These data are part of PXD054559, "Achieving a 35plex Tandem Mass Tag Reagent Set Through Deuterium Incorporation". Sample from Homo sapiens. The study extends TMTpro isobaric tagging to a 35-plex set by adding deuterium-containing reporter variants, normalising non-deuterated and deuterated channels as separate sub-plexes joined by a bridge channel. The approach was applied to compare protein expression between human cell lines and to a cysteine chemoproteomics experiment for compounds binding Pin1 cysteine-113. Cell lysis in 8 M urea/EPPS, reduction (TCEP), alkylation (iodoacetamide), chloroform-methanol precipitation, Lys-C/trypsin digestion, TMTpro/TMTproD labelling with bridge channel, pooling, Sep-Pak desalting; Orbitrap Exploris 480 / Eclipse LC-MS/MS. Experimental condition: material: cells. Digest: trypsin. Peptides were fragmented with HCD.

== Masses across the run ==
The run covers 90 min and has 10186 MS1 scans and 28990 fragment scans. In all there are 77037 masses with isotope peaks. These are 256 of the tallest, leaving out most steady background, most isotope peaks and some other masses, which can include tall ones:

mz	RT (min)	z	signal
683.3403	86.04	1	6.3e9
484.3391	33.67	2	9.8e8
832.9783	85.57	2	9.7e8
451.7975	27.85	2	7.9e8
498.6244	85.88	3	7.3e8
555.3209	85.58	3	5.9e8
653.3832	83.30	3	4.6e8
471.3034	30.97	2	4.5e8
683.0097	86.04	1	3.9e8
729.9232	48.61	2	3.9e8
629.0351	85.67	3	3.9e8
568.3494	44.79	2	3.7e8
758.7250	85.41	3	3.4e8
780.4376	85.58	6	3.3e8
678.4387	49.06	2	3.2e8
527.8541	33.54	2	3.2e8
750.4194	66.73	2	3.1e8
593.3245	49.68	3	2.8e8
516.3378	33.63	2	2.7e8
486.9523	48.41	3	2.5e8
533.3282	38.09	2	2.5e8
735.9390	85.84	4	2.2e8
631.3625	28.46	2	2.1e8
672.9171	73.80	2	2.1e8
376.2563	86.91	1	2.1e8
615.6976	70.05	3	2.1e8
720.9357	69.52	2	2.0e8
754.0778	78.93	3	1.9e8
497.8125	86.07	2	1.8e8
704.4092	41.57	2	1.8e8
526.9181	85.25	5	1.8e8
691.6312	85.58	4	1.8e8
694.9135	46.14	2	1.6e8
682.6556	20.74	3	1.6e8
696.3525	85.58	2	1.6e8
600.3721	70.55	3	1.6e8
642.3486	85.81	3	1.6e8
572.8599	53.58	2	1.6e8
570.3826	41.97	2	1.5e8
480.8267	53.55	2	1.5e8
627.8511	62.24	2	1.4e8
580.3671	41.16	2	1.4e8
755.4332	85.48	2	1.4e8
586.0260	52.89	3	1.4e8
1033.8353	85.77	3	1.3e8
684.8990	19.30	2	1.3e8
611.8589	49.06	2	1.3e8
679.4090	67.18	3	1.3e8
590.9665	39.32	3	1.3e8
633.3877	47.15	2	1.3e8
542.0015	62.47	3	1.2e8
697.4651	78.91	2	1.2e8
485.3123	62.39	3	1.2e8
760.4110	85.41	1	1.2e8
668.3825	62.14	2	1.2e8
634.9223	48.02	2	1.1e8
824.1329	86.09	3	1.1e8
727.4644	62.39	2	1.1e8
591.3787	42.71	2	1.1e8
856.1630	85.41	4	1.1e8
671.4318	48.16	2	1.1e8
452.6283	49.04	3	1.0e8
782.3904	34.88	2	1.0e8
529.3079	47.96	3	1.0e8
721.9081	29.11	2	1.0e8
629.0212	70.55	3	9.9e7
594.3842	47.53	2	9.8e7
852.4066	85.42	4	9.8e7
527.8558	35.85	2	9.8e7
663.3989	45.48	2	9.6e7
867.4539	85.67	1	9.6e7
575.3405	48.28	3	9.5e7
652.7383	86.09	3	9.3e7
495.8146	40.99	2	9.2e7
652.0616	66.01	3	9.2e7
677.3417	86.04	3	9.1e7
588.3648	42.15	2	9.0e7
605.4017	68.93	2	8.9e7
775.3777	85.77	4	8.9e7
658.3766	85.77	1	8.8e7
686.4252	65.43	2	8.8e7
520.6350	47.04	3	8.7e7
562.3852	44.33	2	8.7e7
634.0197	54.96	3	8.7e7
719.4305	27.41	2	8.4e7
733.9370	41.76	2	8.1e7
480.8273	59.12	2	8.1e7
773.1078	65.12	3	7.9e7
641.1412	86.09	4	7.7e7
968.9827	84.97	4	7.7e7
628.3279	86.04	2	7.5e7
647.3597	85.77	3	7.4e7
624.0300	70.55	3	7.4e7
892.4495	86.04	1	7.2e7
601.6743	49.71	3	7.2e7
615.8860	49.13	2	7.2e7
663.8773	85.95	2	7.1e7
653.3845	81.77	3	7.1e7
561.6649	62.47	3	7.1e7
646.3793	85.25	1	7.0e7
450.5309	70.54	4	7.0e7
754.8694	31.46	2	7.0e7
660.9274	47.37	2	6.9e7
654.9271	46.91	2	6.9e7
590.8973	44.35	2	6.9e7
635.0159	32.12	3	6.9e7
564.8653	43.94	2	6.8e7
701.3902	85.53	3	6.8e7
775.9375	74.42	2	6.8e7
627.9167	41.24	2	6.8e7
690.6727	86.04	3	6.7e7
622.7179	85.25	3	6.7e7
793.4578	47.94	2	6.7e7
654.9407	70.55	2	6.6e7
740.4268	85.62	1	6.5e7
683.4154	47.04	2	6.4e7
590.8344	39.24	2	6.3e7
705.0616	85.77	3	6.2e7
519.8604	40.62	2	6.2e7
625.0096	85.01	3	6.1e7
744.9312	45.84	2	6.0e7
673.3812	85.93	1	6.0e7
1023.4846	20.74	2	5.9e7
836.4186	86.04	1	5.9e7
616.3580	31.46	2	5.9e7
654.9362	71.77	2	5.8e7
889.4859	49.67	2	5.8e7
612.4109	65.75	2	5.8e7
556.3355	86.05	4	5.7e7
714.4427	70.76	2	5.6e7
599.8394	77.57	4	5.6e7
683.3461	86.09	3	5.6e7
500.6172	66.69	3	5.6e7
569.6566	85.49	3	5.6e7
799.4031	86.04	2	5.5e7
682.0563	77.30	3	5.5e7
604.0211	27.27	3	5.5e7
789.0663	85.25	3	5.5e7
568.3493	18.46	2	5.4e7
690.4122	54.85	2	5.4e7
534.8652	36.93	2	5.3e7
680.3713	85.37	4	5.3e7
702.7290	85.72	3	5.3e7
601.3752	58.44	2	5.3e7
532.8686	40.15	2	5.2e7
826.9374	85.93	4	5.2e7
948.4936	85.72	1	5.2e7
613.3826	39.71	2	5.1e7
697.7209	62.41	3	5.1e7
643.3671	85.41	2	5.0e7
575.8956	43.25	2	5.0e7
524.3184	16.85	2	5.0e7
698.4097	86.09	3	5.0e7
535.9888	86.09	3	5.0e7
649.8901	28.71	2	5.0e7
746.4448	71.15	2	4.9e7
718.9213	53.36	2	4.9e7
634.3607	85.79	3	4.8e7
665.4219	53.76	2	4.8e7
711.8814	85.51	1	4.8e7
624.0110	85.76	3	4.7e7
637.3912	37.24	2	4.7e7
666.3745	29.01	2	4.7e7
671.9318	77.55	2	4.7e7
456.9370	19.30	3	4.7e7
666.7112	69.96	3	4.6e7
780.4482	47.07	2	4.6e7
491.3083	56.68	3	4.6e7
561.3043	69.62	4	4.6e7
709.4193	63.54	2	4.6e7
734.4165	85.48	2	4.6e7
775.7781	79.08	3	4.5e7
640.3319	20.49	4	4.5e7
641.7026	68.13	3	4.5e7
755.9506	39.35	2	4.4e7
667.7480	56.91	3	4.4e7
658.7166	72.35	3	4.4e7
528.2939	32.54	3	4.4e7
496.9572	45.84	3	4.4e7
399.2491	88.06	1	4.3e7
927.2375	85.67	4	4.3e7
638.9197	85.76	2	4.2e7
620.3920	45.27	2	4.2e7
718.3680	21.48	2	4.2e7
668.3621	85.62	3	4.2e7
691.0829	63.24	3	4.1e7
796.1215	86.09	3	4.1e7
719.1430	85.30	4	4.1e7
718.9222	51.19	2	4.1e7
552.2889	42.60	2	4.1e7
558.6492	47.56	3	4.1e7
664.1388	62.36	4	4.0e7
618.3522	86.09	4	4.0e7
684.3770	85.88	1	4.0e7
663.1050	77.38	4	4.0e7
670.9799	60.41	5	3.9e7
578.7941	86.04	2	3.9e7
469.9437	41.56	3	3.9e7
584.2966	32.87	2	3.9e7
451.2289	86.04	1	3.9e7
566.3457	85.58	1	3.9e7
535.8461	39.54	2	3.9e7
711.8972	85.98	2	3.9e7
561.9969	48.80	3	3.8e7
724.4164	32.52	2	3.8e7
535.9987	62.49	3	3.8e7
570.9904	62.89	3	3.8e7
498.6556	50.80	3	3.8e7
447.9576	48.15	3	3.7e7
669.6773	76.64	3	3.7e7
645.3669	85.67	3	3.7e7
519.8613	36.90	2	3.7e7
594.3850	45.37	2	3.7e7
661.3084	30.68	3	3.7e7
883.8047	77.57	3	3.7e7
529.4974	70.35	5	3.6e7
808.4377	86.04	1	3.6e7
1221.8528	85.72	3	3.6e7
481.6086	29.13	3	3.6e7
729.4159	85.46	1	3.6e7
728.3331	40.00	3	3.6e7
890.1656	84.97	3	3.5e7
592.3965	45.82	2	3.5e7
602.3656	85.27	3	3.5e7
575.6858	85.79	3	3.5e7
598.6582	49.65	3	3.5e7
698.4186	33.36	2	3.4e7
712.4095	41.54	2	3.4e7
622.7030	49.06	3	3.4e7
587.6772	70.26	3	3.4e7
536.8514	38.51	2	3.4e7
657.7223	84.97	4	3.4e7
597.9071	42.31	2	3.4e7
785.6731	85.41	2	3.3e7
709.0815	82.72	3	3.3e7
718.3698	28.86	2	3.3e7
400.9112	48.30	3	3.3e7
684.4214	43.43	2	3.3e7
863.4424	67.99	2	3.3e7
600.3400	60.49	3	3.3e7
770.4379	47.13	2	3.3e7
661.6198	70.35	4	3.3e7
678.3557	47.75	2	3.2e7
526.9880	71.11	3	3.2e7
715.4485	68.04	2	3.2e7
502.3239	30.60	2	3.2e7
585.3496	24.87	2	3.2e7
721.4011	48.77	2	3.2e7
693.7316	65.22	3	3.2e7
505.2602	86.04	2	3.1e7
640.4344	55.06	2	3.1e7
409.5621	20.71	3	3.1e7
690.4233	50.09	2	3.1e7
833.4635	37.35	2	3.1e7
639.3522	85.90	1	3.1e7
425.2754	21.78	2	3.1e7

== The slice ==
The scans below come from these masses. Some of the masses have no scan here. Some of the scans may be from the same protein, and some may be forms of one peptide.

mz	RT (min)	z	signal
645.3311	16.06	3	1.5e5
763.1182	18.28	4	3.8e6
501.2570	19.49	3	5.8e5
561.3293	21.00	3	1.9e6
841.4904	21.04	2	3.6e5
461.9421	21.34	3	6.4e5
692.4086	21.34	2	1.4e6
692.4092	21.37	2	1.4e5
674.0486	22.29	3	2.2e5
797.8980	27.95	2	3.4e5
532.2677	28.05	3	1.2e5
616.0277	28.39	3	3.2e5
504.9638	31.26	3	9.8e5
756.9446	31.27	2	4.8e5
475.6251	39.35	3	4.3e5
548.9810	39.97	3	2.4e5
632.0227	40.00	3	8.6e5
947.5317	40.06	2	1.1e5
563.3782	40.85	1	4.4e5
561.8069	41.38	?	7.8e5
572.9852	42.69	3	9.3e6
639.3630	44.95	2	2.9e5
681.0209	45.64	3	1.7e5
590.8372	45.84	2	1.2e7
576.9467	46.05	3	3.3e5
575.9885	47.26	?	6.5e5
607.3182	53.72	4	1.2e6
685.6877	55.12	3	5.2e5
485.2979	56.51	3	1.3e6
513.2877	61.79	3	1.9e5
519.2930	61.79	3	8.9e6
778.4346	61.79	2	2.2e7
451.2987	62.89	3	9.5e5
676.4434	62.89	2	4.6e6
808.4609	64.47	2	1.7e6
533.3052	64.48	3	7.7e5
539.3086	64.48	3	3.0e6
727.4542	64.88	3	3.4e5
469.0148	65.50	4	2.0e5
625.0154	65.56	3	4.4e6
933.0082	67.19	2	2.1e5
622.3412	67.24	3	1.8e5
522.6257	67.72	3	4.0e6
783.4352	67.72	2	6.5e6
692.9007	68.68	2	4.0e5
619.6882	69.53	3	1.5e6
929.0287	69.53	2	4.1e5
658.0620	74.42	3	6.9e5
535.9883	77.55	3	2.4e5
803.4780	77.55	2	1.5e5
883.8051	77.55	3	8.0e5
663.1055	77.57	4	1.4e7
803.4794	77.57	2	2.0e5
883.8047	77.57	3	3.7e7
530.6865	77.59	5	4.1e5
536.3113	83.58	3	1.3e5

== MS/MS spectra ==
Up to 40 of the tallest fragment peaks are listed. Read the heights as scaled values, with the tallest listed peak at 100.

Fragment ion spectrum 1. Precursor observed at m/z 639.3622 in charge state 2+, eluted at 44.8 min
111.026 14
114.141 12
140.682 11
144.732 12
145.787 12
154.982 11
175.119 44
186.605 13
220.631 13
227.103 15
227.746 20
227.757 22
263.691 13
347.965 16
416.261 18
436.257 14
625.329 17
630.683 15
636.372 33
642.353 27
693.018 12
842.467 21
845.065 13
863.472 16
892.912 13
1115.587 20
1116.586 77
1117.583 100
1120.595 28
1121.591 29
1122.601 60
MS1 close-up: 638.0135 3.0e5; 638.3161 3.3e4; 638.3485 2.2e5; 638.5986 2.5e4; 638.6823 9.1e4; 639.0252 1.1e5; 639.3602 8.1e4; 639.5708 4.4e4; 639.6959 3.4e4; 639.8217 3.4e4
Peaks accounted for:
y1 +R: 175.119
y3 +IQ: 416.261
y5 +PE: 642.353
y7 +TV: 842.467
b1 +(tmtpro)-M: 436.257
b3 +TV: 636.372
y5-NH3: 625.329
Putative peptide: (tmtpro)-MTVPEIQR - 0.95

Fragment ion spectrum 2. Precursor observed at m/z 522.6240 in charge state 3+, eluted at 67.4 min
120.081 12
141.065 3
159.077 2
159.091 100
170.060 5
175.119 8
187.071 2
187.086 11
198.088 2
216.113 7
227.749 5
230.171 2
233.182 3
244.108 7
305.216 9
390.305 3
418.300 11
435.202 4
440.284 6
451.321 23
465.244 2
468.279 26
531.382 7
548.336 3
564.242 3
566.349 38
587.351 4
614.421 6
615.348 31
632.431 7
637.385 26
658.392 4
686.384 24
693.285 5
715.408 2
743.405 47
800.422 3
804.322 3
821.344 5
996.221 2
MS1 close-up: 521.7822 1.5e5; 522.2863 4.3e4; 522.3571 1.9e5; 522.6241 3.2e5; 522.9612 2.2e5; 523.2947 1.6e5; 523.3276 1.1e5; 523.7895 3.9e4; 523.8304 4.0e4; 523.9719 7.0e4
Peaks accounted for:
y1 +K(tmtpro): 451.321
y2 +D: 566.349
y3 +A: 637.385
b1 +(tmtpro)-Y: 468.279
b2 +F: 615.348
b3 +A: 686.384
b4 +G: 743.405
y2-H2O: 548.336
a1: 440.284
a2: 587.351
a3: 658.392
a4: 715.408
int AD-CO: 159.077
int AD: 187.071
int GW-CO: 216.113
int GW: 244.108
Imm-F: 120.081
Imm-W: 159.091
cleaved tag: 305.216
Putative peptide: (tmtpro)-YFAGWADK(tmtpro) - 0.99

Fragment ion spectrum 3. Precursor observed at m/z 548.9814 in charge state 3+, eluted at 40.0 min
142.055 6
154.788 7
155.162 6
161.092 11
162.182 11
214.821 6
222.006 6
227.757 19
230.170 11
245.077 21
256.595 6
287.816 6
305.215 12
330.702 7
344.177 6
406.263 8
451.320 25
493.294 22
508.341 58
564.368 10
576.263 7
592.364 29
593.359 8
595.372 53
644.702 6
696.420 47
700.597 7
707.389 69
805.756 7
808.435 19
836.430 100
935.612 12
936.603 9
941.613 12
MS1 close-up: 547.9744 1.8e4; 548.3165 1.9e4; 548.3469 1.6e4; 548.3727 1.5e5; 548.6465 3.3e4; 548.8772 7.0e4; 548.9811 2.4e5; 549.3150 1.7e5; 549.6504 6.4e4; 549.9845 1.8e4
Peaks accounted for:
y1 +K(tmtpro): 451.320
y2 +G: 508.341
y3 +S: 595.372
y4 +T: 696.420
b1 +(tmtpro)-T: 406.263
b2 +S: 493.294
b3 +V: 592.364
b4 +D: 707.389
b5 +E: 836.430
a3: 564.368
a5: 808.435
int DE: 245.077
cleaved tag: 305.215
Putative peptide: (tmtpro)-TSVDEITSGK(tmtpro) - 0.99

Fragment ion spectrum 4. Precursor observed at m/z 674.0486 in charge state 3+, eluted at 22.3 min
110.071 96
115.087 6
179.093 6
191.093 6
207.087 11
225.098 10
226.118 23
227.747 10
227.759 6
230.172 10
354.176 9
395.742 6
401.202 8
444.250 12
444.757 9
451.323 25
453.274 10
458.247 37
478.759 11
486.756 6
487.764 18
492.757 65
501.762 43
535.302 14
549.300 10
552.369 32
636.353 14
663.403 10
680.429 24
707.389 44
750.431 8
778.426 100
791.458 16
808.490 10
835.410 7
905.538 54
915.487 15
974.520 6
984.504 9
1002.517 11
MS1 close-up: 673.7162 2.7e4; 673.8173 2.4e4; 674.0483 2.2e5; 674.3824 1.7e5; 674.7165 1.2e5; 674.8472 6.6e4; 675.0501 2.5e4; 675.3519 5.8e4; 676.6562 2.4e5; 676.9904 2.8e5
Peaks accounted for:
y1 +K(tmtpro): 451.323
y2 +T: 552.369
y3 +Q: 680.429
y4 +Q: 808.490
y5 +P: 905.538
y5++: 453.274
b2 +(tmtpro)-TE: 535.302
b3 +T: 636.353
b4 +A: 707.389
b5 +A: 778.426
b6 +H: 915.487
b6++: 458.247
b7 +S: 1002.517
b7++: 501.762
y3-NH3: 663.403
y4-NH3: 791.458
y4-H2O++: 395.742
y5-NH3++: 444.757
b7-H2O: 984.504
b7-H2O++: 492.757
b8-H2O++: 549.300
a5: 750.431
a7: 974.520
int HS-H2O: 207.087
int HS: 225.098
int PQ: 226.118
int PQQ: 354.176
Imm-H: 110.071
Putative peptide: (tmtpro)-TETAAHSLPQQTK(tmtpro) - 0.99

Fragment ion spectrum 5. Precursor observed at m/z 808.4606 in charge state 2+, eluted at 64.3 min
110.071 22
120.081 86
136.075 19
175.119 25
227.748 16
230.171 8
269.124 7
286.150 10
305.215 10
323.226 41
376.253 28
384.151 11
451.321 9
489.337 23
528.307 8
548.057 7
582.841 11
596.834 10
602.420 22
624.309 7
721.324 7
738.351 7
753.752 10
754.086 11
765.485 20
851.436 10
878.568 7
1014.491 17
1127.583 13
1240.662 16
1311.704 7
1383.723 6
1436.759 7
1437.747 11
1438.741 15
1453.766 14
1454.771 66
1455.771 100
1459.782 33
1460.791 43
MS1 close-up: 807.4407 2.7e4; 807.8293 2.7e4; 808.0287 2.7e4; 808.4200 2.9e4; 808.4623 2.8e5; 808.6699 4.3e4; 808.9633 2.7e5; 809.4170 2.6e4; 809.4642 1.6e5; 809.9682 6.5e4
Peaks accounted for:
y1 +R: 175.119
y5: 624.309
y6 +N: 738.351
y7 +L: 851.436
y8 +Y: 1014.491
y9 +L: 1127.583
y10 +I: 1240.662
b1 +(tmtpro)-A: 376.253
b2 +I: 489.337
b3 +L: 602.420
b4 +Y: 765.485
b5 +L: 878.568
y2-NH3: 286.150
y6-NH3: 721.324
Imm-Y: 136.075
cleaved tag: 305.215
Putative peptide: (tmtpro)-AILYLNTGYQR - 0.99

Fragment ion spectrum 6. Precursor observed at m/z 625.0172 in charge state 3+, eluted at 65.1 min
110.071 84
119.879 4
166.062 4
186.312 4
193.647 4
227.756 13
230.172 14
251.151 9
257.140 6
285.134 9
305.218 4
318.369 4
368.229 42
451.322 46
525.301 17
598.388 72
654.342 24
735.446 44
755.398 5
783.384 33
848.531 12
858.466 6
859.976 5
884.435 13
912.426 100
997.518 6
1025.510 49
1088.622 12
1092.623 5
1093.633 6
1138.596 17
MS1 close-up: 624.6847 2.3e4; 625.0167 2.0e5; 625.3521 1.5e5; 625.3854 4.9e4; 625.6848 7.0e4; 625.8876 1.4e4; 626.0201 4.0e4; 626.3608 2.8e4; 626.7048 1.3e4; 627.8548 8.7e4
Peaks accounted for:
y1 +K(tmtpro): 451.322
y2 +F: 598.388
y3 +H: 735.446
y3++: 368.229
y4 +I: 848.531
b2 +(tmtpro)-GY: 525.301
b3 +E: 654.342
b4 +E: 783.384
b5 +E: 912.426
b6 +I: 1025.510
b7 +I: 1138.596
a5: 884.435
a6: 997.518
int IH: 251.151
int HF-CO: 257.140
int HF: 285.134
Imm-H: 110.071
Putative peptide: (tmtpro)-GYEEEIIHFK(tmtpro) - 0.99

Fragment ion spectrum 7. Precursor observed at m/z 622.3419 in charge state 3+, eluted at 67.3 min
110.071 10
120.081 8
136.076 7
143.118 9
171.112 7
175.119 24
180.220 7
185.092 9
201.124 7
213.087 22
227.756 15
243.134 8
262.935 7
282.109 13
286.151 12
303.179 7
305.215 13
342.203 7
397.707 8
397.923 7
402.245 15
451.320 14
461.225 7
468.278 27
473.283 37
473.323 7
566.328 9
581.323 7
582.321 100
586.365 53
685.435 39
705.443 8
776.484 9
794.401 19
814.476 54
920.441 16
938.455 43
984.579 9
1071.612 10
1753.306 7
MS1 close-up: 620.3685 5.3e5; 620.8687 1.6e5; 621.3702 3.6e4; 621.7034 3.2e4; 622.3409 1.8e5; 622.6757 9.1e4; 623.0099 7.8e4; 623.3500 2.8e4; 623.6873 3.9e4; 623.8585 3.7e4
Peaks accounted for:
y1 +R: 175.119
y2 +Q: 303.179
y3 +V: 402.245
y4 +A: 473.283
y5 +L: 586.365
y6 +V: 685.435
y7 +E: 814.476
y9 +GL: 984.579
y10 +S: 1071.612
b1 +(tmtpro)-Y: 468.278
b2 +N: 582.321
b4 +PD: 794.401
b6 +SG: 938.455
y2-NH3: 286.151
b6-H2O: 920.441
int GL-CO: 143.118
int GL: 171.112
int PD-CO: 185.092
int PD: 213.087
int LE: 243.134
int LEV: 342.203
Imm-Y: 136.076
cleaved tag: 305.215
Putative peptide: (tmtpro)-YNPDSGLEVLAVQR - 0.99

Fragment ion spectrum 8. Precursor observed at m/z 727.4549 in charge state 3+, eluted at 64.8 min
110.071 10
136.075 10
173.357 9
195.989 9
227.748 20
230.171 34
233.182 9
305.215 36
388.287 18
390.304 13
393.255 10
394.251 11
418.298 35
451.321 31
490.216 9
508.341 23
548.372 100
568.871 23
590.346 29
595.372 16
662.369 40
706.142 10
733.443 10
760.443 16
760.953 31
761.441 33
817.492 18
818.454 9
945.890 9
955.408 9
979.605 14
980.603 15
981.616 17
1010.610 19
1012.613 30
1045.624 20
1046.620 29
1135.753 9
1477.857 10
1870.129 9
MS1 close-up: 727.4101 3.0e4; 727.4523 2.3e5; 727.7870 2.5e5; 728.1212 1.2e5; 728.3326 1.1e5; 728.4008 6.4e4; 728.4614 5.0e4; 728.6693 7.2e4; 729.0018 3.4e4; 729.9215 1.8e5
Peaks accounted for:
y1 +K(tmtpro): 451.321
y2 +P: 548.372
y7: 1045.624
b1 +(tmtpro)-I: 418.298
b3 +GD: 590.346
b9++: 760.443
a1: 390.304
cleaved tag: 305.215
Putative peptide: (tmtpro)-IGDLK(tmtpro)PTGEIPK(tmtpro) - 0.99

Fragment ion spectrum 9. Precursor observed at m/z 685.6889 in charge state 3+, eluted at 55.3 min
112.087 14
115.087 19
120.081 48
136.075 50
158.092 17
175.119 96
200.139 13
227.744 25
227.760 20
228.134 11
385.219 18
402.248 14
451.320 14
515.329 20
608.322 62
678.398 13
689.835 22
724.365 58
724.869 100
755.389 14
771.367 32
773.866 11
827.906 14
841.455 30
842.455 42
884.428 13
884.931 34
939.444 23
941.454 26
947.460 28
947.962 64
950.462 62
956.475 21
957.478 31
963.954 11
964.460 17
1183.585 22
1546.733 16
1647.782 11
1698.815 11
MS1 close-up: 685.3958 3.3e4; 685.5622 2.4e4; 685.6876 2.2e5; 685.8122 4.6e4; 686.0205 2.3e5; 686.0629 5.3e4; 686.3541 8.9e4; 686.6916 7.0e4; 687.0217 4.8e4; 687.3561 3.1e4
Peaks accounted for:
y1 +R: 175.119
y3 +NI: 402.248
y4 +I: 515.329
y5 +Y: 678.398
y6 +Y: 841.455
y7 +D: 956.475
y11++: 724.365
b3 +(tmtpro)-STD: 608.322
b4 +F: 755.389
b12++: 884.428
y1-NH3: 158.092
y3-NH3: 385.219
y7-NH3: 939.444
int IN-CO: 200.139
int IN: 228.134
Imm-R-NH3: 112.087
Imm-F: 120.081
Imm-Y: 136.075
y11++ isotope: 724.869
Putative peptide: (tmtpro)-STDFTSRDYYINIR - 0.99

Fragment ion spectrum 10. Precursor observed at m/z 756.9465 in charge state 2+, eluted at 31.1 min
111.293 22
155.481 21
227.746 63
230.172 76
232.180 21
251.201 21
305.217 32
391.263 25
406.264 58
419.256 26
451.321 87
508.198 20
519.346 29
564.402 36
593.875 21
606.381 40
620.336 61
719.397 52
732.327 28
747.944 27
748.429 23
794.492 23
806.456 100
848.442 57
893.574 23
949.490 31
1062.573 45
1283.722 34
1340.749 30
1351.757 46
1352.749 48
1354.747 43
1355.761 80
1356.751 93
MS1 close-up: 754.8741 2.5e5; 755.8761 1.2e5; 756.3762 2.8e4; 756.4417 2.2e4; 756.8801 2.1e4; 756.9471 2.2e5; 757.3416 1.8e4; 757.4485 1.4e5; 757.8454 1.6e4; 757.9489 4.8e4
Peaks accounted for:
y1 +K(tmtpro): 451.321
y2 +L: 564.402
y4 +ET: 794.492
b1 +(tmtpro)-N: 419.256
b3 +SN: 620.336
b4 +V: 719.397
b5 +E: 848.442
b6 +T: 949.490
b7 +L: 1062.573
a1: 391.263
precursor-H2O++: 747.944
precursor-NH3++: 748.429
cleaved tag: 305.217
Putative peptide: (tmtpro)-NSNVETLK(tmtpro) - 0.99

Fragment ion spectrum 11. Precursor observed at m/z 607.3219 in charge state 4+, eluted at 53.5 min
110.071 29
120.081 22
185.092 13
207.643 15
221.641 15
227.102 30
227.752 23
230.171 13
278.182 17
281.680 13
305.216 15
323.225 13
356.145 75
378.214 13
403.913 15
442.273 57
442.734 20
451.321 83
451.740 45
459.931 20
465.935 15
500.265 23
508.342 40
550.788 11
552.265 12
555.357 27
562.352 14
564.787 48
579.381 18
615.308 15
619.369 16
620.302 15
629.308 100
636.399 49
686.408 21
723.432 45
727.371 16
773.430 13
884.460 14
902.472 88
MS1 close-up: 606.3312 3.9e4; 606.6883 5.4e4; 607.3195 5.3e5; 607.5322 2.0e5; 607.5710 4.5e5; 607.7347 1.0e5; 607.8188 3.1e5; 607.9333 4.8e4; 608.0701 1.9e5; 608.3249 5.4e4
Peaks accounted for:
y1 +K(tmtpro): 451.321
y2 +Q: 579.381
y3 +G: 636.399
y4 +S: 723.432
b1 +(tmtpro)-H: 442.273
b1++: 221.641
b2 +I: 555.357
b2++: 278.182
b4 +MS: 773.430
b5 +E: 902.472
b5++: 451.740
b6++ +P: 500.265
b7++ +E: 564.787
b8++ +E: 629.308
y2-NH3: 562.352
y2-NH3++: 281.680
y3-NH3: 619.369
b4-H2O++: 378.214
b5-H2O: 884.460
b5-H2O++: 442.734
b8-H2O++: 620.302
b10-H2O++: 727.371
int EP: 227.102
int EPE: 356.145
Imm-H: 110.071
cleaved tag: 305.216
Putative peptide: (tmtpro)-HIMSEPEEITTMSGQK(tmtpro) - 0.99

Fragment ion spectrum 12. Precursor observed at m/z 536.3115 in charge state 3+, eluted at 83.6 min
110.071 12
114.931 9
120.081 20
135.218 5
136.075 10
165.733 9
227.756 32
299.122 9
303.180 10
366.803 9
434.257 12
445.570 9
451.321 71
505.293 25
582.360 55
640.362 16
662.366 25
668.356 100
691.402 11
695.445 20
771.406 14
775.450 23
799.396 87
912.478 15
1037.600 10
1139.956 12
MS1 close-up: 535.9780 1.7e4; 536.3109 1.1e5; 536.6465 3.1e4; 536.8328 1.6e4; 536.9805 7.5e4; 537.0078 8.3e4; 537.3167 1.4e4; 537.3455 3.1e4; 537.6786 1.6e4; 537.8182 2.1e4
Peaks accounted for:
y1 +K(tmtpro): 451.321
y2 +M: 582.360
y3 +L: 695.445
b1 +(tmtpro)-E: 434.257
b2 +A: 505.293
b3 +Y: 668.356
b4 +M: 799.396
b5 +L: 912.478
a3: 640.362
a4: 771.406
Imm-Y: 136.075
Putative peptide: (tmtpro)-EAYMLLMK(tmtpro) - 0.99

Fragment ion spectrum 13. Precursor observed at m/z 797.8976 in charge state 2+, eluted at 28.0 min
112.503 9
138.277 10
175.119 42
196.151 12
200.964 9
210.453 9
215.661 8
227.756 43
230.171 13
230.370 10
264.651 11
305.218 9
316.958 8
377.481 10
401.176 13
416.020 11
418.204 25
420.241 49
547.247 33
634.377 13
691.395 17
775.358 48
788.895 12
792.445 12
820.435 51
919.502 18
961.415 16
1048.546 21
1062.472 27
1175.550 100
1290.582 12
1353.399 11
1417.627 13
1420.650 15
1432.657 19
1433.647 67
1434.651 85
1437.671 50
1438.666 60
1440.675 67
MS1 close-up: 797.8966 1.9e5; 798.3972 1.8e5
Peaks accounted for:
y1 +R: 175.119
y3 +NE: 418.204
y4 +E: 547.247
y6 +VE: 775.358
y8 +GE: 961.415
y9 +T: 1062.472
y10 +L: 1175.550
b1 +(tmtpro)-D: 420.241
b3 +LT: 634.377
b4 +G: 691.395
b5 +E: 820.435
b6 +V: 919.502
b7 +E: 1048.546
y3-NH3: 401.176
a5: 792.445
precursor-H2O++: 788.895
Putative peptide: (tmtpro)-DLTGEVEENER - 0.99

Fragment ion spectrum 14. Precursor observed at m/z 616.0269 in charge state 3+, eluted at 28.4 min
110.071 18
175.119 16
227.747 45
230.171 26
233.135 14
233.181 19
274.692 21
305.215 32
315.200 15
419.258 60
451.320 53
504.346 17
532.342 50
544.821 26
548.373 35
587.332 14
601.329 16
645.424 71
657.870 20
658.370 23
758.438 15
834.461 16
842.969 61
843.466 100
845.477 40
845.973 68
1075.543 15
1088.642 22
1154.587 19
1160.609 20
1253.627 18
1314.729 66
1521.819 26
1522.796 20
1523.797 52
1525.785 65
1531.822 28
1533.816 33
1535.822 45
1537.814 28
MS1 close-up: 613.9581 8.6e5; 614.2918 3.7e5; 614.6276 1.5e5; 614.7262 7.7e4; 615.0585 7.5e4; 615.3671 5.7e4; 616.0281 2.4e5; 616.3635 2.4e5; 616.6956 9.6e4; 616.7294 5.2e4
Peaks accounted for:
y1 +K(tmtpro): 451.320
y2 +P: 548.373
y2++: 274.692
y3 +P: 645.424
y7: 1088.642
y7++: 544.821
y9 +PE: 1314.729
y9++: 657.870
b1 +(tmtpro)-N: 419.258
b2 +L: 532.342
b4 +PE: 758.438
b8++: 601.329
a2: 504.346
cleaved tag: 305.215
y9++ isotope: 658.370
Putative peptide: (tmtpro)-NLPEGTERPPK(tmtpro) - 0.99

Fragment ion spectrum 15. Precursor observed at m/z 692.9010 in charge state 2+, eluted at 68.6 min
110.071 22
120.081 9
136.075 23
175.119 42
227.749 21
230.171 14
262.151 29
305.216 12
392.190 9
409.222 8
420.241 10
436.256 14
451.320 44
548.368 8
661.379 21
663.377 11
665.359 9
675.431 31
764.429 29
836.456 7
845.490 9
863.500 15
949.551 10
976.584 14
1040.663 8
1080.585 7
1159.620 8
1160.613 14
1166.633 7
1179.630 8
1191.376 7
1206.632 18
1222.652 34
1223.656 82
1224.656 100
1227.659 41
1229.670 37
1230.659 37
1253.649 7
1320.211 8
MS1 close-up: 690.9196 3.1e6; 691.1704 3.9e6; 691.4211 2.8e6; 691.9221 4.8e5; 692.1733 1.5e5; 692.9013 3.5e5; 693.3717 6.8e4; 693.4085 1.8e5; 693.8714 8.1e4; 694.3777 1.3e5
Peaks accounted for:
y1 +R: 175.119
y3 +YA: 409.222
y7: 836.456
y8 +L: 949.551
b1 +(tmtpro)-M: 436.256
b3 +LN: 663.377
b4 +T: 764.429
b5 +V: 863.500
b6 +L: 976.584
y3-NH3: 392.190
b5-H2O: 845.490
Imm-Y: 136.075
cleaved tag: 305.216
Putative peptide: (tmtpro)-MLNTVLYAR - 0.99

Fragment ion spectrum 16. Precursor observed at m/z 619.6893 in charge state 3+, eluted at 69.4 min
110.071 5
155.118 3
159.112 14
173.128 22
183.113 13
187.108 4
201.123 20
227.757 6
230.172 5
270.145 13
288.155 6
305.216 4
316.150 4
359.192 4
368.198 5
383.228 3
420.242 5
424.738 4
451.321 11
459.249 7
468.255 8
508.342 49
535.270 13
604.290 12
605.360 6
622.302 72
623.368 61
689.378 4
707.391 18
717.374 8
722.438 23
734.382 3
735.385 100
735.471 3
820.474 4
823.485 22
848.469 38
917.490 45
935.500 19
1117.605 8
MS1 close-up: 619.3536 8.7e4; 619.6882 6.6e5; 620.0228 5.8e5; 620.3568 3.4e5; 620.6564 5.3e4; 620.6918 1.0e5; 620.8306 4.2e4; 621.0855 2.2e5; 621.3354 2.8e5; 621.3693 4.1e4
Peaks accounted for:
y1 +K(tmtpro): 451.321
y2 +G: 508.342
y3 +D: 623.368
y4 +V: 722.438
y5 +T: 823.485
b1 +(tmtpro)-D: 420.242
b2 +D: 535.270
b3 +S: 622.302
b4 +I: 735.385
b5 +L: 848.469
b6 +S: 935.500
y3-H2O: 605.360
b3-H2O: 604.290
b4-H2O: 717.374
b6-H2O: 917.490
b8-H2O: 1117.605
a4: 707.391
a5: 820.474
int SV-CO: 159.112
int SI-CO: 173.128
int SI-H2O: 183.113
int SV: 187.108
int SI: 201.123
int SVT-H2O: 270.145
int SVT: 288.155
int DSI: 316.150
cleaved tag: 305.216
Putative peptide: (tmtpro)-DDSILSVTVDGK(tmtpro) - 0.99

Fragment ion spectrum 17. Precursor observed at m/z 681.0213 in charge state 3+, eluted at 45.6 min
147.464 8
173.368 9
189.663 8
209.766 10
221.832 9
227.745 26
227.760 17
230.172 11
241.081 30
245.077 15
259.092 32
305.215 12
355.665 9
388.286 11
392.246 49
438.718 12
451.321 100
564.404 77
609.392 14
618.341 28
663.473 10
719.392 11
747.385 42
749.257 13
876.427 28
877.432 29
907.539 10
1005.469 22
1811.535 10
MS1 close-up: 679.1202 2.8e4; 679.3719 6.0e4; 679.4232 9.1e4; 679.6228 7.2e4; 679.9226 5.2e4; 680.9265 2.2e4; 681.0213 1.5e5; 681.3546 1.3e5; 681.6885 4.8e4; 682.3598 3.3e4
Peaks accounted for:
y1 +K(tmtpro): 451.321
y2 +L: 564.404
y3 +V: 663.473
y5 +ED: 907.539
b1 +(tmtpro)-S: 392.246
b3 +PE: 618.341
b4 +E: 747.385
b5 +E: 876.427
b6 +E: 1005.469
a4: 719.392
int EE-H2O: 241.081
int ED: 245.077
int EE: 259.092
cleaved tag: 305.215
b5 isotope: 877.432
Putative peptide: (tmtpro)-SPEEEEEEDVLK(tmtpro) - 0.99

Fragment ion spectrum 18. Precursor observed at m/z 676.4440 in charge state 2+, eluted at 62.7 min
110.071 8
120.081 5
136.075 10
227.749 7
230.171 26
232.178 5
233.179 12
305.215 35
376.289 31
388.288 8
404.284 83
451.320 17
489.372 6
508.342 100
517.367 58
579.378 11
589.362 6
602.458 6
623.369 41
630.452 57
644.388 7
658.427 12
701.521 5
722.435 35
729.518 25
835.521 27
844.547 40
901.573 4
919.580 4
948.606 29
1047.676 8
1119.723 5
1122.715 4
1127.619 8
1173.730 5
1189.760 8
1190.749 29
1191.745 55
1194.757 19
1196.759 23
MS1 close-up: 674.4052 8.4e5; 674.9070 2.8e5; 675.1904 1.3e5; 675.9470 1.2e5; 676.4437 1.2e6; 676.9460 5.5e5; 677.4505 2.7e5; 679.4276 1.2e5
Peaks accounted for:
y1 +K(tmtpro): 451.320
y2 +G: 508.342
y3 +D: 623.369
y4 +V: 722.435
y5 +L: 835.521
y6 +L: 948.606
b1 +(tmtpro)-V: 404.284
b2 +L: 517.367
b3 +L: 630.452
b4 +V: 729.518
b5 +D: 844.547
b6 +G: 901.573
a1: 376.289
a2: 489.372
a3: 602.458
a4: 701.521
cleaved tag: 305.215
Putative peptide: (tmtpro)-VLLVDGK(tmtpro) - 0.99

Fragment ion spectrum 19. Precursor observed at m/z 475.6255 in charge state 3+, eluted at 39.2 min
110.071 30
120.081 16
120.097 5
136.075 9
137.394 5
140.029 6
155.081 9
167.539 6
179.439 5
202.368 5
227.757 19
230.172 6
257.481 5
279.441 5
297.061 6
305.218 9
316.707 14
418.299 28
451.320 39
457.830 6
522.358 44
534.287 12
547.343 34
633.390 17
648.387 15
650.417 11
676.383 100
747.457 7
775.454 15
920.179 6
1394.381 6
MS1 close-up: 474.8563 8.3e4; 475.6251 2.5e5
Peaks accounted for:
y1 +K(tmtpro): 451.320
y2 +A: 522.358
y3 +Q: 650.417
b1 +(tmtpro)-L: 418.299
b2 +E: 547.343
b3 +E: 676.383
b4 +V: 775.454
y3-NH3: 633.390
a3: 648.387
a4: 747.457
cleaved tag: 305.218
Putative peptide: (tmtpro)-LEEVQAK(tmtpro) - 0.99

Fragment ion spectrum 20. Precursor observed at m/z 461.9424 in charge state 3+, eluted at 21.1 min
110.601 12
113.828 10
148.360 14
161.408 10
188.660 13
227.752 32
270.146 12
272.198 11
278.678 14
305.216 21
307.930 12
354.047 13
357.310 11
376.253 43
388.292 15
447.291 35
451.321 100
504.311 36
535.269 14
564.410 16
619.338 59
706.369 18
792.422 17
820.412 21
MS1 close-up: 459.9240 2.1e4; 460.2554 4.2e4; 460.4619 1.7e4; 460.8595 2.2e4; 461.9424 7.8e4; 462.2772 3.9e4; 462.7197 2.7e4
Peaks accounted for:
y1 +K(tmtpro): 451.321
y2 +L: 564.410
b1 +(tmtpro)-A: 376.253
b2 +A: 447.291
b3 +G: 504.311
b4 +D: 619.338
b5 +S: 706.369
b6 +N: 820.412
a6: 792.422
cleaved tag: 305.216
Putative peptide: (tmtpro)-AAGDSNLK(tmtpro) - 0.99

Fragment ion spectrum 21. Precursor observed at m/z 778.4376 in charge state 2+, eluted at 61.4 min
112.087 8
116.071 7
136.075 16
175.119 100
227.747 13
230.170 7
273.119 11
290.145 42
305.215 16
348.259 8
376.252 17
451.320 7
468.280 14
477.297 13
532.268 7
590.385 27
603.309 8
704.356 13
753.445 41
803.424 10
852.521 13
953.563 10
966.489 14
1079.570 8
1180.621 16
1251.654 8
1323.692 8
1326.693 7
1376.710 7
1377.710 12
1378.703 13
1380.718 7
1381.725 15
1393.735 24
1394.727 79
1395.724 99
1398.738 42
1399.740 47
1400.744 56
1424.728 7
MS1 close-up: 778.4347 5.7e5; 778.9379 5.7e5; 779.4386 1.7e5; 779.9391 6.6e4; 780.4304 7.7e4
Peaks accounted for:
y1 +R: 175.119
y2 +D: 290.145
y4 +IE: 532.268
y5 +A: 603.309
y6 +T: 704.356
y7 +V: 803.424
y8 +Y: 966.489
y9 +L: 1079.570
y10 +T: 1180.621
b1 +(tmtpro)-A: 376.252
b2 +T: 477.297
b3 +L: 590.385
b4 +Y: 753.445
b5 +V: 852.521
b6 +T: 953.563
y2-NH3: 273.119
a1: 348.259
Imm-R-NH3: 112.087
Imm-Y: 136.075
cleaved tag: 305.215
Putative peptide: (tmtpro)-ATLYVTAIEDR - 0.99

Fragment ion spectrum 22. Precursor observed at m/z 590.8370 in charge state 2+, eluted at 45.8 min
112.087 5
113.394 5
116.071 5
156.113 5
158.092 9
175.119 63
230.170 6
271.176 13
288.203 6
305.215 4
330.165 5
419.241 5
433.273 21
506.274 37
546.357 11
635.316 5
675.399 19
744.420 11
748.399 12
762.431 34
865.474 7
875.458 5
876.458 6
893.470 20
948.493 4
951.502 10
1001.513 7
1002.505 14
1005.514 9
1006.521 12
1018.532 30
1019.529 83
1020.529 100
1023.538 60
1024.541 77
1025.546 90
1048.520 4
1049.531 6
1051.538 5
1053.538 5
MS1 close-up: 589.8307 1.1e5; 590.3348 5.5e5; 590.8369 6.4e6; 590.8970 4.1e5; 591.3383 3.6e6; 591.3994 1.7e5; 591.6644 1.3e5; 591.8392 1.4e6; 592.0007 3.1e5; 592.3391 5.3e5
Peaks accounted for:
y1 +R: 175.119
y2 +I: 288.203
y3 +M: 419.241
y4 +S: 506.274
y5 +E: 635.316
y6 +L: 748.399
b1 +(tmtpro)-Q: 433.273
b2 +L: 546.357
b3 +E: 675.399
b4 +S: 762.431
b5 +M: 893.470
y1-NH3: 158.092
y2-NH3: 271.176
b4-H2O: 744.420
b5-H2O: 875.458
a5: 865.474
int LES: 330.165
Imm-R-NH3: 112.087
cleaved tag: 305.215
Putative peptide: (tmtpro)-QLESMIR - 0.99

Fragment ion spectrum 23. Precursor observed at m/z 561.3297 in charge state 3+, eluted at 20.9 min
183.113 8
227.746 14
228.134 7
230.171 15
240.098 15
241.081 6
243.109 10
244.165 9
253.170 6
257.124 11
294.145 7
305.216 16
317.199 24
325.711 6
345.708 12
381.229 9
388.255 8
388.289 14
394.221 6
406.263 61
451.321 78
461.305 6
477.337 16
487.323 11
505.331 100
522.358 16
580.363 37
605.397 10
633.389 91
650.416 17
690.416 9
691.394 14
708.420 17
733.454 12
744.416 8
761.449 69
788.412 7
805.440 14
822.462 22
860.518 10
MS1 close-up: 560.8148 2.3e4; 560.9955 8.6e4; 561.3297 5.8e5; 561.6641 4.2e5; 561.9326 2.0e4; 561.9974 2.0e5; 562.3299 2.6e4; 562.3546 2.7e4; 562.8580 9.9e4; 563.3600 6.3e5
Peaks accounted for:
y1 +K(tmtpro): 451.321
y2 +E: 580.363
y3 +Q: 708.420
y4 +N: 822.462
b1 +(tmtpro)-T: 406.263
b2 +V: 505.331
b3 +Q: 633.389
b4 +Q: 761.449
b5 +V: 860.518
y3-H2O: 690.416
y3-NH3: 691.394
y3-H2O++: 345.708
y4-NH3: 805.440
b2-H2O: 487.323
b4-NH3: 744.416
a2: 477.337
a3: 605.397
a4: 733.454
int VQ: 228.134
int NQ: 243.109
int QQ: 257.124
cleaved tag: 305.216
Putative peptide: (tmtpro)-TVQQVNQEK(tmtpro) - 0.99

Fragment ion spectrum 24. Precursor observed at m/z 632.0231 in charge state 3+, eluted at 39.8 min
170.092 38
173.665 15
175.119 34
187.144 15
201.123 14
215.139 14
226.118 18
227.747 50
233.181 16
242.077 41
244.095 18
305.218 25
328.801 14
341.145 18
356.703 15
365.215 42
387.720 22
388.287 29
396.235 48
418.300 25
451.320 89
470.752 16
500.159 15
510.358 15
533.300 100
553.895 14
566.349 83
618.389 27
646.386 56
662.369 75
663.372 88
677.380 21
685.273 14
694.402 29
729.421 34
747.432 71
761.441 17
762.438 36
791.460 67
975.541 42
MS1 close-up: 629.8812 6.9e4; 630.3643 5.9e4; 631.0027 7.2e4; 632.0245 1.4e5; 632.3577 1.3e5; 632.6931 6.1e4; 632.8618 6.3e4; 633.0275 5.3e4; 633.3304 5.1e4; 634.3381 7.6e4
Peaks accounted for:
y1 +K(tmtpro): 451.320
y2 +D: 566.349
y3 +Q: 694.402
y4 +P: 791.460
y4++: 396.235
b2 +(tmtpro)-NN: 533.300
b3 +L: 646.386
b4 +T: 747.432
b6 +LD: 975.541
y3-NH3: 677.380
y4-NH3++: 387.720
b4-H2O: 729.421
a3: 618.389
int LT-CO: 187.144
int LT: 215.139
int QP: 226.118
int DQ: 244.095
int DQP: 341.145
Putative peptide: (tmtpro)-NNLTLDQPQDK(tmtpro) - 0.99

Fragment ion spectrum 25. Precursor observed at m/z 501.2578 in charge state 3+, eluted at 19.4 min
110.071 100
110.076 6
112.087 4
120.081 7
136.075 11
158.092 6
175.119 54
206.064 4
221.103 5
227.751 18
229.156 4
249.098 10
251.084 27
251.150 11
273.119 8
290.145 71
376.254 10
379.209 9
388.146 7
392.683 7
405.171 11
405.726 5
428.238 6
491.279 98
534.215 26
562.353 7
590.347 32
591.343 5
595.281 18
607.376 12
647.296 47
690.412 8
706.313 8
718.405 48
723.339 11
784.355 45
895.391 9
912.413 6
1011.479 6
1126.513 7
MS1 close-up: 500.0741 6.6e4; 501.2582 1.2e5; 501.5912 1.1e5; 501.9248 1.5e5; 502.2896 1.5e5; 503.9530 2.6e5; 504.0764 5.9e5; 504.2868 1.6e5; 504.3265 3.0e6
Peaks accounted for:
y1 +R: 175.119
y2 +D: 290.145
y3 +D: 405.171
y4 +E: 534.215
y5 +L: 647.296
y6 +H: 784.355
y6++: 392.683
y7 +Q: 912.413
y8 +V: 1011.479
y9 +D: 1126.513
b1 +(tmtpro)-A: 376.254
b2 +D: 491.279
b3 +V: 590.347
b4 +Q: 718.405
b5++ +H: 428.238
y1-NH3: 158.092
y2-NH3: 273.119
y3-NH3: 388.146
y7-NH3: 895.391
a3: 562.353
a4: 690.412
int HL: 251.150
int QHL: 379.209
Imm-H: 110.071
Imm-R-NH3: 112.087
Putative peptide: (tmtpro)-ADVQHLEDDR - 0.99

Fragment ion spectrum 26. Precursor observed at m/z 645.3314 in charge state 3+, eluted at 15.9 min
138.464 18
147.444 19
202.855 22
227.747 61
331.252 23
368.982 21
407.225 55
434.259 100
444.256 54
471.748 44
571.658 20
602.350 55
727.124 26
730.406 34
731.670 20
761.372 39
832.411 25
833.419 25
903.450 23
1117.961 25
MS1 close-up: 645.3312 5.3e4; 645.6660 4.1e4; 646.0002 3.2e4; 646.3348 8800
Peaks accounted for:
y4: 444.256
y7 +STE: 761.372
y8 +A: 832.411
y9 +A: 903.450
b1 +(tmtpro)-E: 434.259
b3 +PA: 602.350
b4 +Q: 730.406
y8 isotope: 833.419
Putative peptide: (tmtpro)-EPAQTEAAASTEPATR - 0.90

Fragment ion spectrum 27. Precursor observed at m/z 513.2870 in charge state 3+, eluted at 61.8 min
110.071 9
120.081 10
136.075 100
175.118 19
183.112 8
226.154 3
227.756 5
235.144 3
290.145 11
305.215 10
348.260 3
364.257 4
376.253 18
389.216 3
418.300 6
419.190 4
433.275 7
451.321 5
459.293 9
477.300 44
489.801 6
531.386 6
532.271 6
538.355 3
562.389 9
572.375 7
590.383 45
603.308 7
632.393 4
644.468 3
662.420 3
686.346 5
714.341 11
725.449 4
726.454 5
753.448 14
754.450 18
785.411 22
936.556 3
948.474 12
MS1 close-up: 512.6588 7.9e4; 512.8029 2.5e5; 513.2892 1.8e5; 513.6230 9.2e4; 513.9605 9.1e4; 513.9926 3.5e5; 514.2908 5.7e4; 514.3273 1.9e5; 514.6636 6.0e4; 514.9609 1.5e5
Compared with scan 21, this peptide measures about 18.02 Da lighter. Recurring here: that scan's b1, b2, b3, b4, y1, y2, y4 and y5. Shifted by that mass: scan 21's y6 to 686.346, y7 to 785.411, y8 to 948.474.
Peaks accounted for:
y1 +R: 175.118
y2 +D: 290.145
y3 +E: 419.190
y4 +I: 532.271
y5 +A: 603.308
y6 +T(-h2o): 686.346
y7 +V: 785.411
y8 +Y: 948.474
b1 +(tmtpro)-A: 376.253
b2 +T: 477.300
b3 +L: 590.383
b4 +Y: 753.448
b2-H2O: 459.293
b3-H2O: 572.375
a1: 348.260
a3: 562.389
a4: 725.449
int VT(-h2o): 183.112
Imm-Y: 136.075
cleaved tag: 305.215
Putative peptide: (tmtpro)-ATLYVT(-h2o)AIEDR - 0.90

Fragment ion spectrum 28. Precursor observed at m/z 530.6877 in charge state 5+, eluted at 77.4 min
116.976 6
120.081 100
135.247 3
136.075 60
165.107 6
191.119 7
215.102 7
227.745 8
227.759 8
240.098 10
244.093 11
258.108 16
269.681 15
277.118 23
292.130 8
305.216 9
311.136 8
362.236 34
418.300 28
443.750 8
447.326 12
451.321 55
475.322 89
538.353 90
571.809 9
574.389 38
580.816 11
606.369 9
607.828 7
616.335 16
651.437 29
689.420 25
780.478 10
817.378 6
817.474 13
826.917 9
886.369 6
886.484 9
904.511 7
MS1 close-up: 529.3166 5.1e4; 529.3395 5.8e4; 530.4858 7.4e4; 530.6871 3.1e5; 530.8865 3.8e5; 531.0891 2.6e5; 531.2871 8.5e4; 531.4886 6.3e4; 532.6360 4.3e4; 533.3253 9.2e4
Peaks accounted for:
y1 +K(tmtpro): 451.321
y2 +S: 538.353
y2++: 269.681
y3 +I: 651.437
y4 +E: 780.478
b1 +(tmtpro)-G: 362.236
b2 +I: 475.322
b3 +V: 574.389
b4 +D: 689.420
b5 +Q: 817.474
b6 +S: 904.511
a2: 447.326
int VD: 215.102
int QE-H2O: 240.098
int DQ: 244.093
int QE: 258.108
int FE: 277.118
int YQ: 292.130
Imm-F: 120.081
Imm-Y: 136.075
cleaved tag: 305.216
Putative peptide: (tmtpro)-GIVDQSQQAYQEAFEISK(tmtpro) - 0.99

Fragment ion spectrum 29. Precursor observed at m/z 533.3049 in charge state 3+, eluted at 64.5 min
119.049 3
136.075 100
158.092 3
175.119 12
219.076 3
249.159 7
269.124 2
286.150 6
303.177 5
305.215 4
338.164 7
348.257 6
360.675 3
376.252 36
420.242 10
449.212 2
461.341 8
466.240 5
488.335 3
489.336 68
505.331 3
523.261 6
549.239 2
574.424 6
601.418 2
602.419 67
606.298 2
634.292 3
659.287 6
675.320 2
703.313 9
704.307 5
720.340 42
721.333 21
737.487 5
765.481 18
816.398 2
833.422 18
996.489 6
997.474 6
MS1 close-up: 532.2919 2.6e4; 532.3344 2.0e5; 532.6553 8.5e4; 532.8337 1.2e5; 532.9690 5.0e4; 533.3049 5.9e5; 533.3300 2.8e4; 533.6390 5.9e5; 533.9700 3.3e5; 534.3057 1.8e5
Relative to scan 5, this peptide measures about 18.01 Da lighter. Shared peaks include scan 5's b1, b2, b3, b4 and y1. Shifted by that mass: that scan's y5 to 606.298, y6 to 720.340, y7 to 833.422, y8 to 996.489.
Peaks accounted for:
y1 +R: 175.119
y2 +Q: 303.177
y3 +Y: 466.240
y4 +G: 523.261
y5 +T(-h2o): 606.298
y6 +N: 720.340
y6++: 360.675
y7 +L: 833.422
y8 +Y: 996.489
b1 +(tmtpro)-A: 376.252
b2 +I: 489.336
b3 +L: 602.419
b4 +Y: 765.481
y1-NH3: 158.092
y2-NH3: 286.150
y3-NH3: 449.212
y6-NH3: 703.313
y7-NH3: 816.398
a1: 348.257
a2: 461.341
a3: 574.424
a4: 737.487
Imm-Y: 136.075
cleaved tag: 305.215
Putative peptide: (tmtpro)-AILYLNT(-h2o)GYQR - 0.90

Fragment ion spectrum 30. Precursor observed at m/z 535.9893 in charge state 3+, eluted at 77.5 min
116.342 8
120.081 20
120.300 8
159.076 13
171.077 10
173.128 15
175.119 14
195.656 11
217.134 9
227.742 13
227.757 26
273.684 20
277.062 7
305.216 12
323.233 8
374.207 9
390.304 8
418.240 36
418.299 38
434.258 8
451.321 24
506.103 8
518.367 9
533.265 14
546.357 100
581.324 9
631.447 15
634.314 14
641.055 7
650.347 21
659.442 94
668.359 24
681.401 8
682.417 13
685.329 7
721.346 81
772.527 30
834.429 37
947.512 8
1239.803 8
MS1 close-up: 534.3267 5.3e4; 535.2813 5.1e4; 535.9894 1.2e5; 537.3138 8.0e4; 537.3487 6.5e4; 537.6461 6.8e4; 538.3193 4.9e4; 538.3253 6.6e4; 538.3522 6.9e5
Peaks accounted for:
y1 +R: 175.119
y4 +ATA: 418.240
y5 +D: 533.265
y6 +T: 634.314
y7 +S: 721.346
y8 +I: 834.429
y9 +L: 947.512
b1 +(tmtpro)-I: 418.299
b2 +Q: 546.357
b3 +L: 659.442
b4 +L: 772.527
a1: 390.304
a2: 518.367
a3: 631.447
cleaved tag: 305.216
Putative peptide: (tmtpro)-IQLLISTDATAR - 0.99

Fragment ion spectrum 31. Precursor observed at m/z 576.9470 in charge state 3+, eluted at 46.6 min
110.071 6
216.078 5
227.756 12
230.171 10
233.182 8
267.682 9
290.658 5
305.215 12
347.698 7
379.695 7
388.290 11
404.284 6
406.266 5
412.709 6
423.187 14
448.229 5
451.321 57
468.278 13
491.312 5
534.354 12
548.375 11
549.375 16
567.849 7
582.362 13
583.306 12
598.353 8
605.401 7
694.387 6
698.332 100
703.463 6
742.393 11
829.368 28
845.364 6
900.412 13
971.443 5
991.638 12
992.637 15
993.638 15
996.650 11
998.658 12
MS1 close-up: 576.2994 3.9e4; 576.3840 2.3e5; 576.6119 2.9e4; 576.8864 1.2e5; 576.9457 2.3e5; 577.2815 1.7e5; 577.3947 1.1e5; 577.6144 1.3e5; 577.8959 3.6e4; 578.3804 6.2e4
Peaks accounted for:
y1 +K(tmtpro): 451.321
y2 +M(ox): 598.353
y3++ +C(cam): 379.695
b1 +(tmtpro)-Y: 468.278
b2 +D: 583.306
b3 +D: 698.332
b4 +M: 829.368
b5 +A: 900.412
b6 +A: 971.443
y2-CH4SO: 534.354
y3-CH4SO: 694.387
y3-CH4SO++: 347.698
cleaved tag: 305.215
Putative peptide: (tmtpro)-YDDMAAC(cam)M(ox)K(tmtpro) - 0.65 or (tmtpro)-YDDM(ox)AAC(cam)MK(tmtpro) - 0.30
Too few site-determining ions to place the modification firmly.

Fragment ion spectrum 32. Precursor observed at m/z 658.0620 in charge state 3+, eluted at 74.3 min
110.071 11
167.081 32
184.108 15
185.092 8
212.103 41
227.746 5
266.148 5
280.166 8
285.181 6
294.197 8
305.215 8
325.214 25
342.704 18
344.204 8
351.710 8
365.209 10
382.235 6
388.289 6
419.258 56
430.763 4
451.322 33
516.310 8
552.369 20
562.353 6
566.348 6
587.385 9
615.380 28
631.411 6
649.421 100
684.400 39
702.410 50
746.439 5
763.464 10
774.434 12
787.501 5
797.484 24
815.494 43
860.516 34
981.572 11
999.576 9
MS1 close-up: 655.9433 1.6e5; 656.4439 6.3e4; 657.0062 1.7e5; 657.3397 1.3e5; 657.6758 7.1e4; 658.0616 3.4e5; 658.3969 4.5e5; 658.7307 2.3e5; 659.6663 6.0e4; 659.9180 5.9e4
Peaks accounted for:
y1 +K(tmtpro): 451.322
y2 +T: 552.369
y3 +P: 649.421
y3++: 325.214
y4 +N: 763.464
y4++: 382.235
y5 +P: 860.516
y5++: 430.763
b1 +(tmtpro)-N: 419.258
b2 +P: 516.310
b3 +V: 615.380
b4 +S: 702.410
b5 +L: 815.494
b7 +PS: 999.576
y3-H2O: 631.411
y4-NH3: 746.439
b4-H2O: 684.400
b5-H2O: 797.484
b7-H2O: 981.572
a3: 587.385
a5: 787.501
int PS-H2O: 167.081
int PN-CO: 184.108
int PS: 185.092
int PN: 212.103
cleaved tag: 305.215
Putative peptide: (tmtpro)-NPVSLPSLPNPTK(tmtpro) - 0.99

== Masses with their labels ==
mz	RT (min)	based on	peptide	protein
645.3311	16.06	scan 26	(tmtpro)-EPAQTEAAASTEPATR	DDX51
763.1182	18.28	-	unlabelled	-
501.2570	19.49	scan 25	(tmtpro)-ADVQHLEDDR	CEP55
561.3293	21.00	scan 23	(tmtpro)-TVQQVNQEK(tmtpro)	RAD50
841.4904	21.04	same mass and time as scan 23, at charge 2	(tmtpro)-TVQQVNQEK(tmtpro)	RAD50
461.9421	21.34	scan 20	(tmtpro)-AAGDSNLK(tmtpro)	ALDH1B1
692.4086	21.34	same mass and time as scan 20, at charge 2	(tmtpro)-AAGDSNLK(tmtpro)	ALDH1B1
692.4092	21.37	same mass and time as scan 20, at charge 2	(tmtpro)-AAGDSNLK(tmtpro)	ALDH1B1
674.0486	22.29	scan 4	(tmtpro)-TETAAHSLPQQTK(tmtpro)	CEP55
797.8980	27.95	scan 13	(tmtpro)-DLTGEVEENER	SYNRG
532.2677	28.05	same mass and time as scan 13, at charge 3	(tmtpro)-DLTGEVEENER	SYNRG
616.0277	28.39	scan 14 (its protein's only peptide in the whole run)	(tmtpro)-NLPEGTERPPK(tmtpro)	CASKIN2 (rests on one peptide)
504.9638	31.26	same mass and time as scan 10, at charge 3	(tmtpro)-NSNVETLK(tmtpro)	RAD50
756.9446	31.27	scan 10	(tmtpro)-NSNVETLK(tmtpro)	RAD50
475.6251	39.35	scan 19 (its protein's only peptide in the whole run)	(tmtpro)-LEEVQAK(tmtpro)	GALK2 (rests on one peptide)
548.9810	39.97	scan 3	(tmtpro)-TSVDEITSGK(tmtpro)	CEP55
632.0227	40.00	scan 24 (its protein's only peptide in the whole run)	(tmtpro)-NNLTLDQPQDK(tmtpro)	TANK (rests on one peptide)
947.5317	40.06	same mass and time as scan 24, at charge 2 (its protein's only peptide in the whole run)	(tmtpro)-NNLTLDQPQDK(tmtpro)	TANK (rests on one peptide)
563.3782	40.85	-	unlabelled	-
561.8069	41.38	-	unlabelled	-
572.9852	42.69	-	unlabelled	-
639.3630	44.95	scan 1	(tmtpro)-MTVPEIQR	DHX33
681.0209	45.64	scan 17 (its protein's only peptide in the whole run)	(tmtpro)-SPEEEEEEDVLK(tmtpro)	CYREN (rests on one peptide)
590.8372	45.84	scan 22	(tmtpro)-QLESMIR	MCM6
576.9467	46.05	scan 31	(tmtpro)-YDDMAAC(cam)M(ox)K(tmtpro) (site uncertain)	YWHAZ
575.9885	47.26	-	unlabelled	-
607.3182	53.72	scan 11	(tmtpro)-HIMSEPEEITTMSGQK(tmtpro)	CPSF3
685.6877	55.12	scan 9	(tmtpro)-STDFTSRDYYINIR	DHX15
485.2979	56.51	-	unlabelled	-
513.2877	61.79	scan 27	(tmtpro)-ATLYVT(-h2o)AIEDR	PRMT1
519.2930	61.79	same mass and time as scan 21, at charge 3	(tmtpro)-ATLYVTAIEDR	PRMT1
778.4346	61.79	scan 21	(tmtpro)-ATLYVTAIEDR	PRMT1
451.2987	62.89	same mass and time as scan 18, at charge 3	(tmtpro)-VLLVDGK(tmtpro)	A2M of Bos taurus, a contaminant
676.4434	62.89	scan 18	(tmtpro)-VLLVDGK(tmtpro)	A2M of Bos taurus, a contaminant
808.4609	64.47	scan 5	(tmtpro)-AILYLNTGYQR	A2M of Bos taurus, a contaminant
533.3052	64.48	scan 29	(tmtpro)-AILYLNT(-h2o)GYQR	A2M of Bos taurus, a contaminant
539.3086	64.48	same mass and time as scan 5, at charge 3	(tmtpro)-AILYLNTGYQR	A2M of Bos taurus, a contaminant
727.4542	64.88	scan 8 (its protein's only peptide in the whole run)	(tmtpro)-IGDLK(tmtpro)PTGEIPK(tmtpro)	DENND6A (rests on one peptide)
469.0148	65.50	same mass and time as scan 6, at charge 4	(tmtpro)-GYEEEIIHFK(tmtpro)	RAD50
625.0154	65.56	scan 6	(tmtpro)-GYEEEIIHFK(tmtpro)	RAD50
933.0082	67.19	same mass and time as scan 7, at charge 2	(tmtpro)-YNPDSGLEVLAVQR	DHX33
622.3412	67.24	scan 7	(tmtpro)-YNPDSGLEVLAVQR	DHX33
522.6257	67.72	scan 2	(tmtpro)-YFAGWADK(tmtpro)	ALDH1B1 (or a close relative)
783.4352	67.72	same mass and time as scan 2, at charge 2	(tmtpro)-YFAGWADK(tmtpro)	ALDH1B1 (or a close relative)
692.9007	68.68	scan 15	(tmtpro)-MLNTVLYAR	PRMT1
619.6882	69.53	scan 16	(tmtpro)-DDSILSVTVDGK(tmtpro)	CPSF3
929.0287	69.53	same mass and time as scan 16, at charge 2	(tmtpro)-DDSILSVTVDGK(tmtpro)	CPSF3
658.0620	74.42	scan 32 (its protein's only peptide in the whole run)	(tmtpro)-NPVSLPSLPNPTK(tmtpro)	ATF7IP (rests on one peptide)
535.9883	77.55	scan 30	(tmtpro)-IQLLISTDATAR	DDX51
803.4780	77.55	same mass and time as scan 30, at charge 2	(tmtpro)-IQLLISTDATAR	DDX51
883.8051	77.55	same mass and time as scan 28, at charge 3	(tmtpro)-GIVDQSQQAYQEAFEISK(tmtpro)	YWHAZ
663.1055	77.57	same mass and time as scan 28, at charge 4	(tmtpro)-GIVDQSQQAYQEAFEISK(tmtpro)	YWHAZ
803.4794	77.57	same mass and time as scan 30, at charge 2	(tmtpro)-IQLLISTDATAR	DDX51
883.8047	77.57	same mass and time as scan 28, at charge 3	(tmtpro)-GIVDQSQQAYQEAFEISK(tmtpro)	YWHAZ
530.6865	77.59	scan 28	(tmtpro)-GIVDQSQQAYQEAFEISK(tmtpro)	YWHAZ
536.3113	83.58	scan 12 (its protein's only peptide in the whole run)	(tmtpro)-EAYMLLMK(tmtpro)	SIMC1 (or a close relative) (rests on one peptide)

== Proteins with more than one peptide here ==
- Scans 1 and 7: 2 peptides of ATP-dependent RNA helicase DHX33 (DHX33, Q9H6R0). These scans cover residues 380-393 and 429-436 of its 707 residues.
- Scans 2 and 20: 2 peptides of Aldehyde dehydrogenase X, mitochondrial (ALDH1B1, P30837). These scans cover residues 148-155 and 273-280 of its 517 residues. 1 of the peptides could also come from a close relative.
- Scans 3, 4 and 25: 3 peptides of Centrosomal protein of 55 kDa (CEP55, Q53EZ4). These scans cover residues 39-48, 209-221 and 289-298 of its 464 residues.
- Scans 5, 18 and 29: 2 peptides of Alpha-2-macroglobulin (A2M, Q7SIH1, Bos taurus), a common contaminant. These scans cover residues 369-375 and 1041-1051 of its 1510 residues.
- Scans 6, 10 and 23: 3 peptides of DNA repair protein RAD50 (RAD50, Q92878). These scans cover residues 494-501, 824-832 and 1080-1089 of its 1312 residues.
- Scans 11 and 16: 2 peptides of Cleavage and polyadenylation specificity factor subunit 3 (CPSF3, Q9UKF6). These scans cover residues 366-381 and 631-642 of its 684 residues.
- Scans 15, 21 and 27: 2 peptides of Protein arginine N-methyltransferase 1 (PRMT1, Q99873). These scans cover residues 173-181 and 196-206 of its 371 residues.
- Scans 26 and 30: 2 peptides of ATP-dependent RNA helicase DDX51 (DDX51, Q8N8A6). These scans cover residues 50-65 and 556-567 of its 666 residues.
- Scans 28 and 31: 2 peptides of 14-3-3 protein zeta/delta (YWHAZ, P63104). These scans cover residues 19-27 and 140-157 of its 245 residues.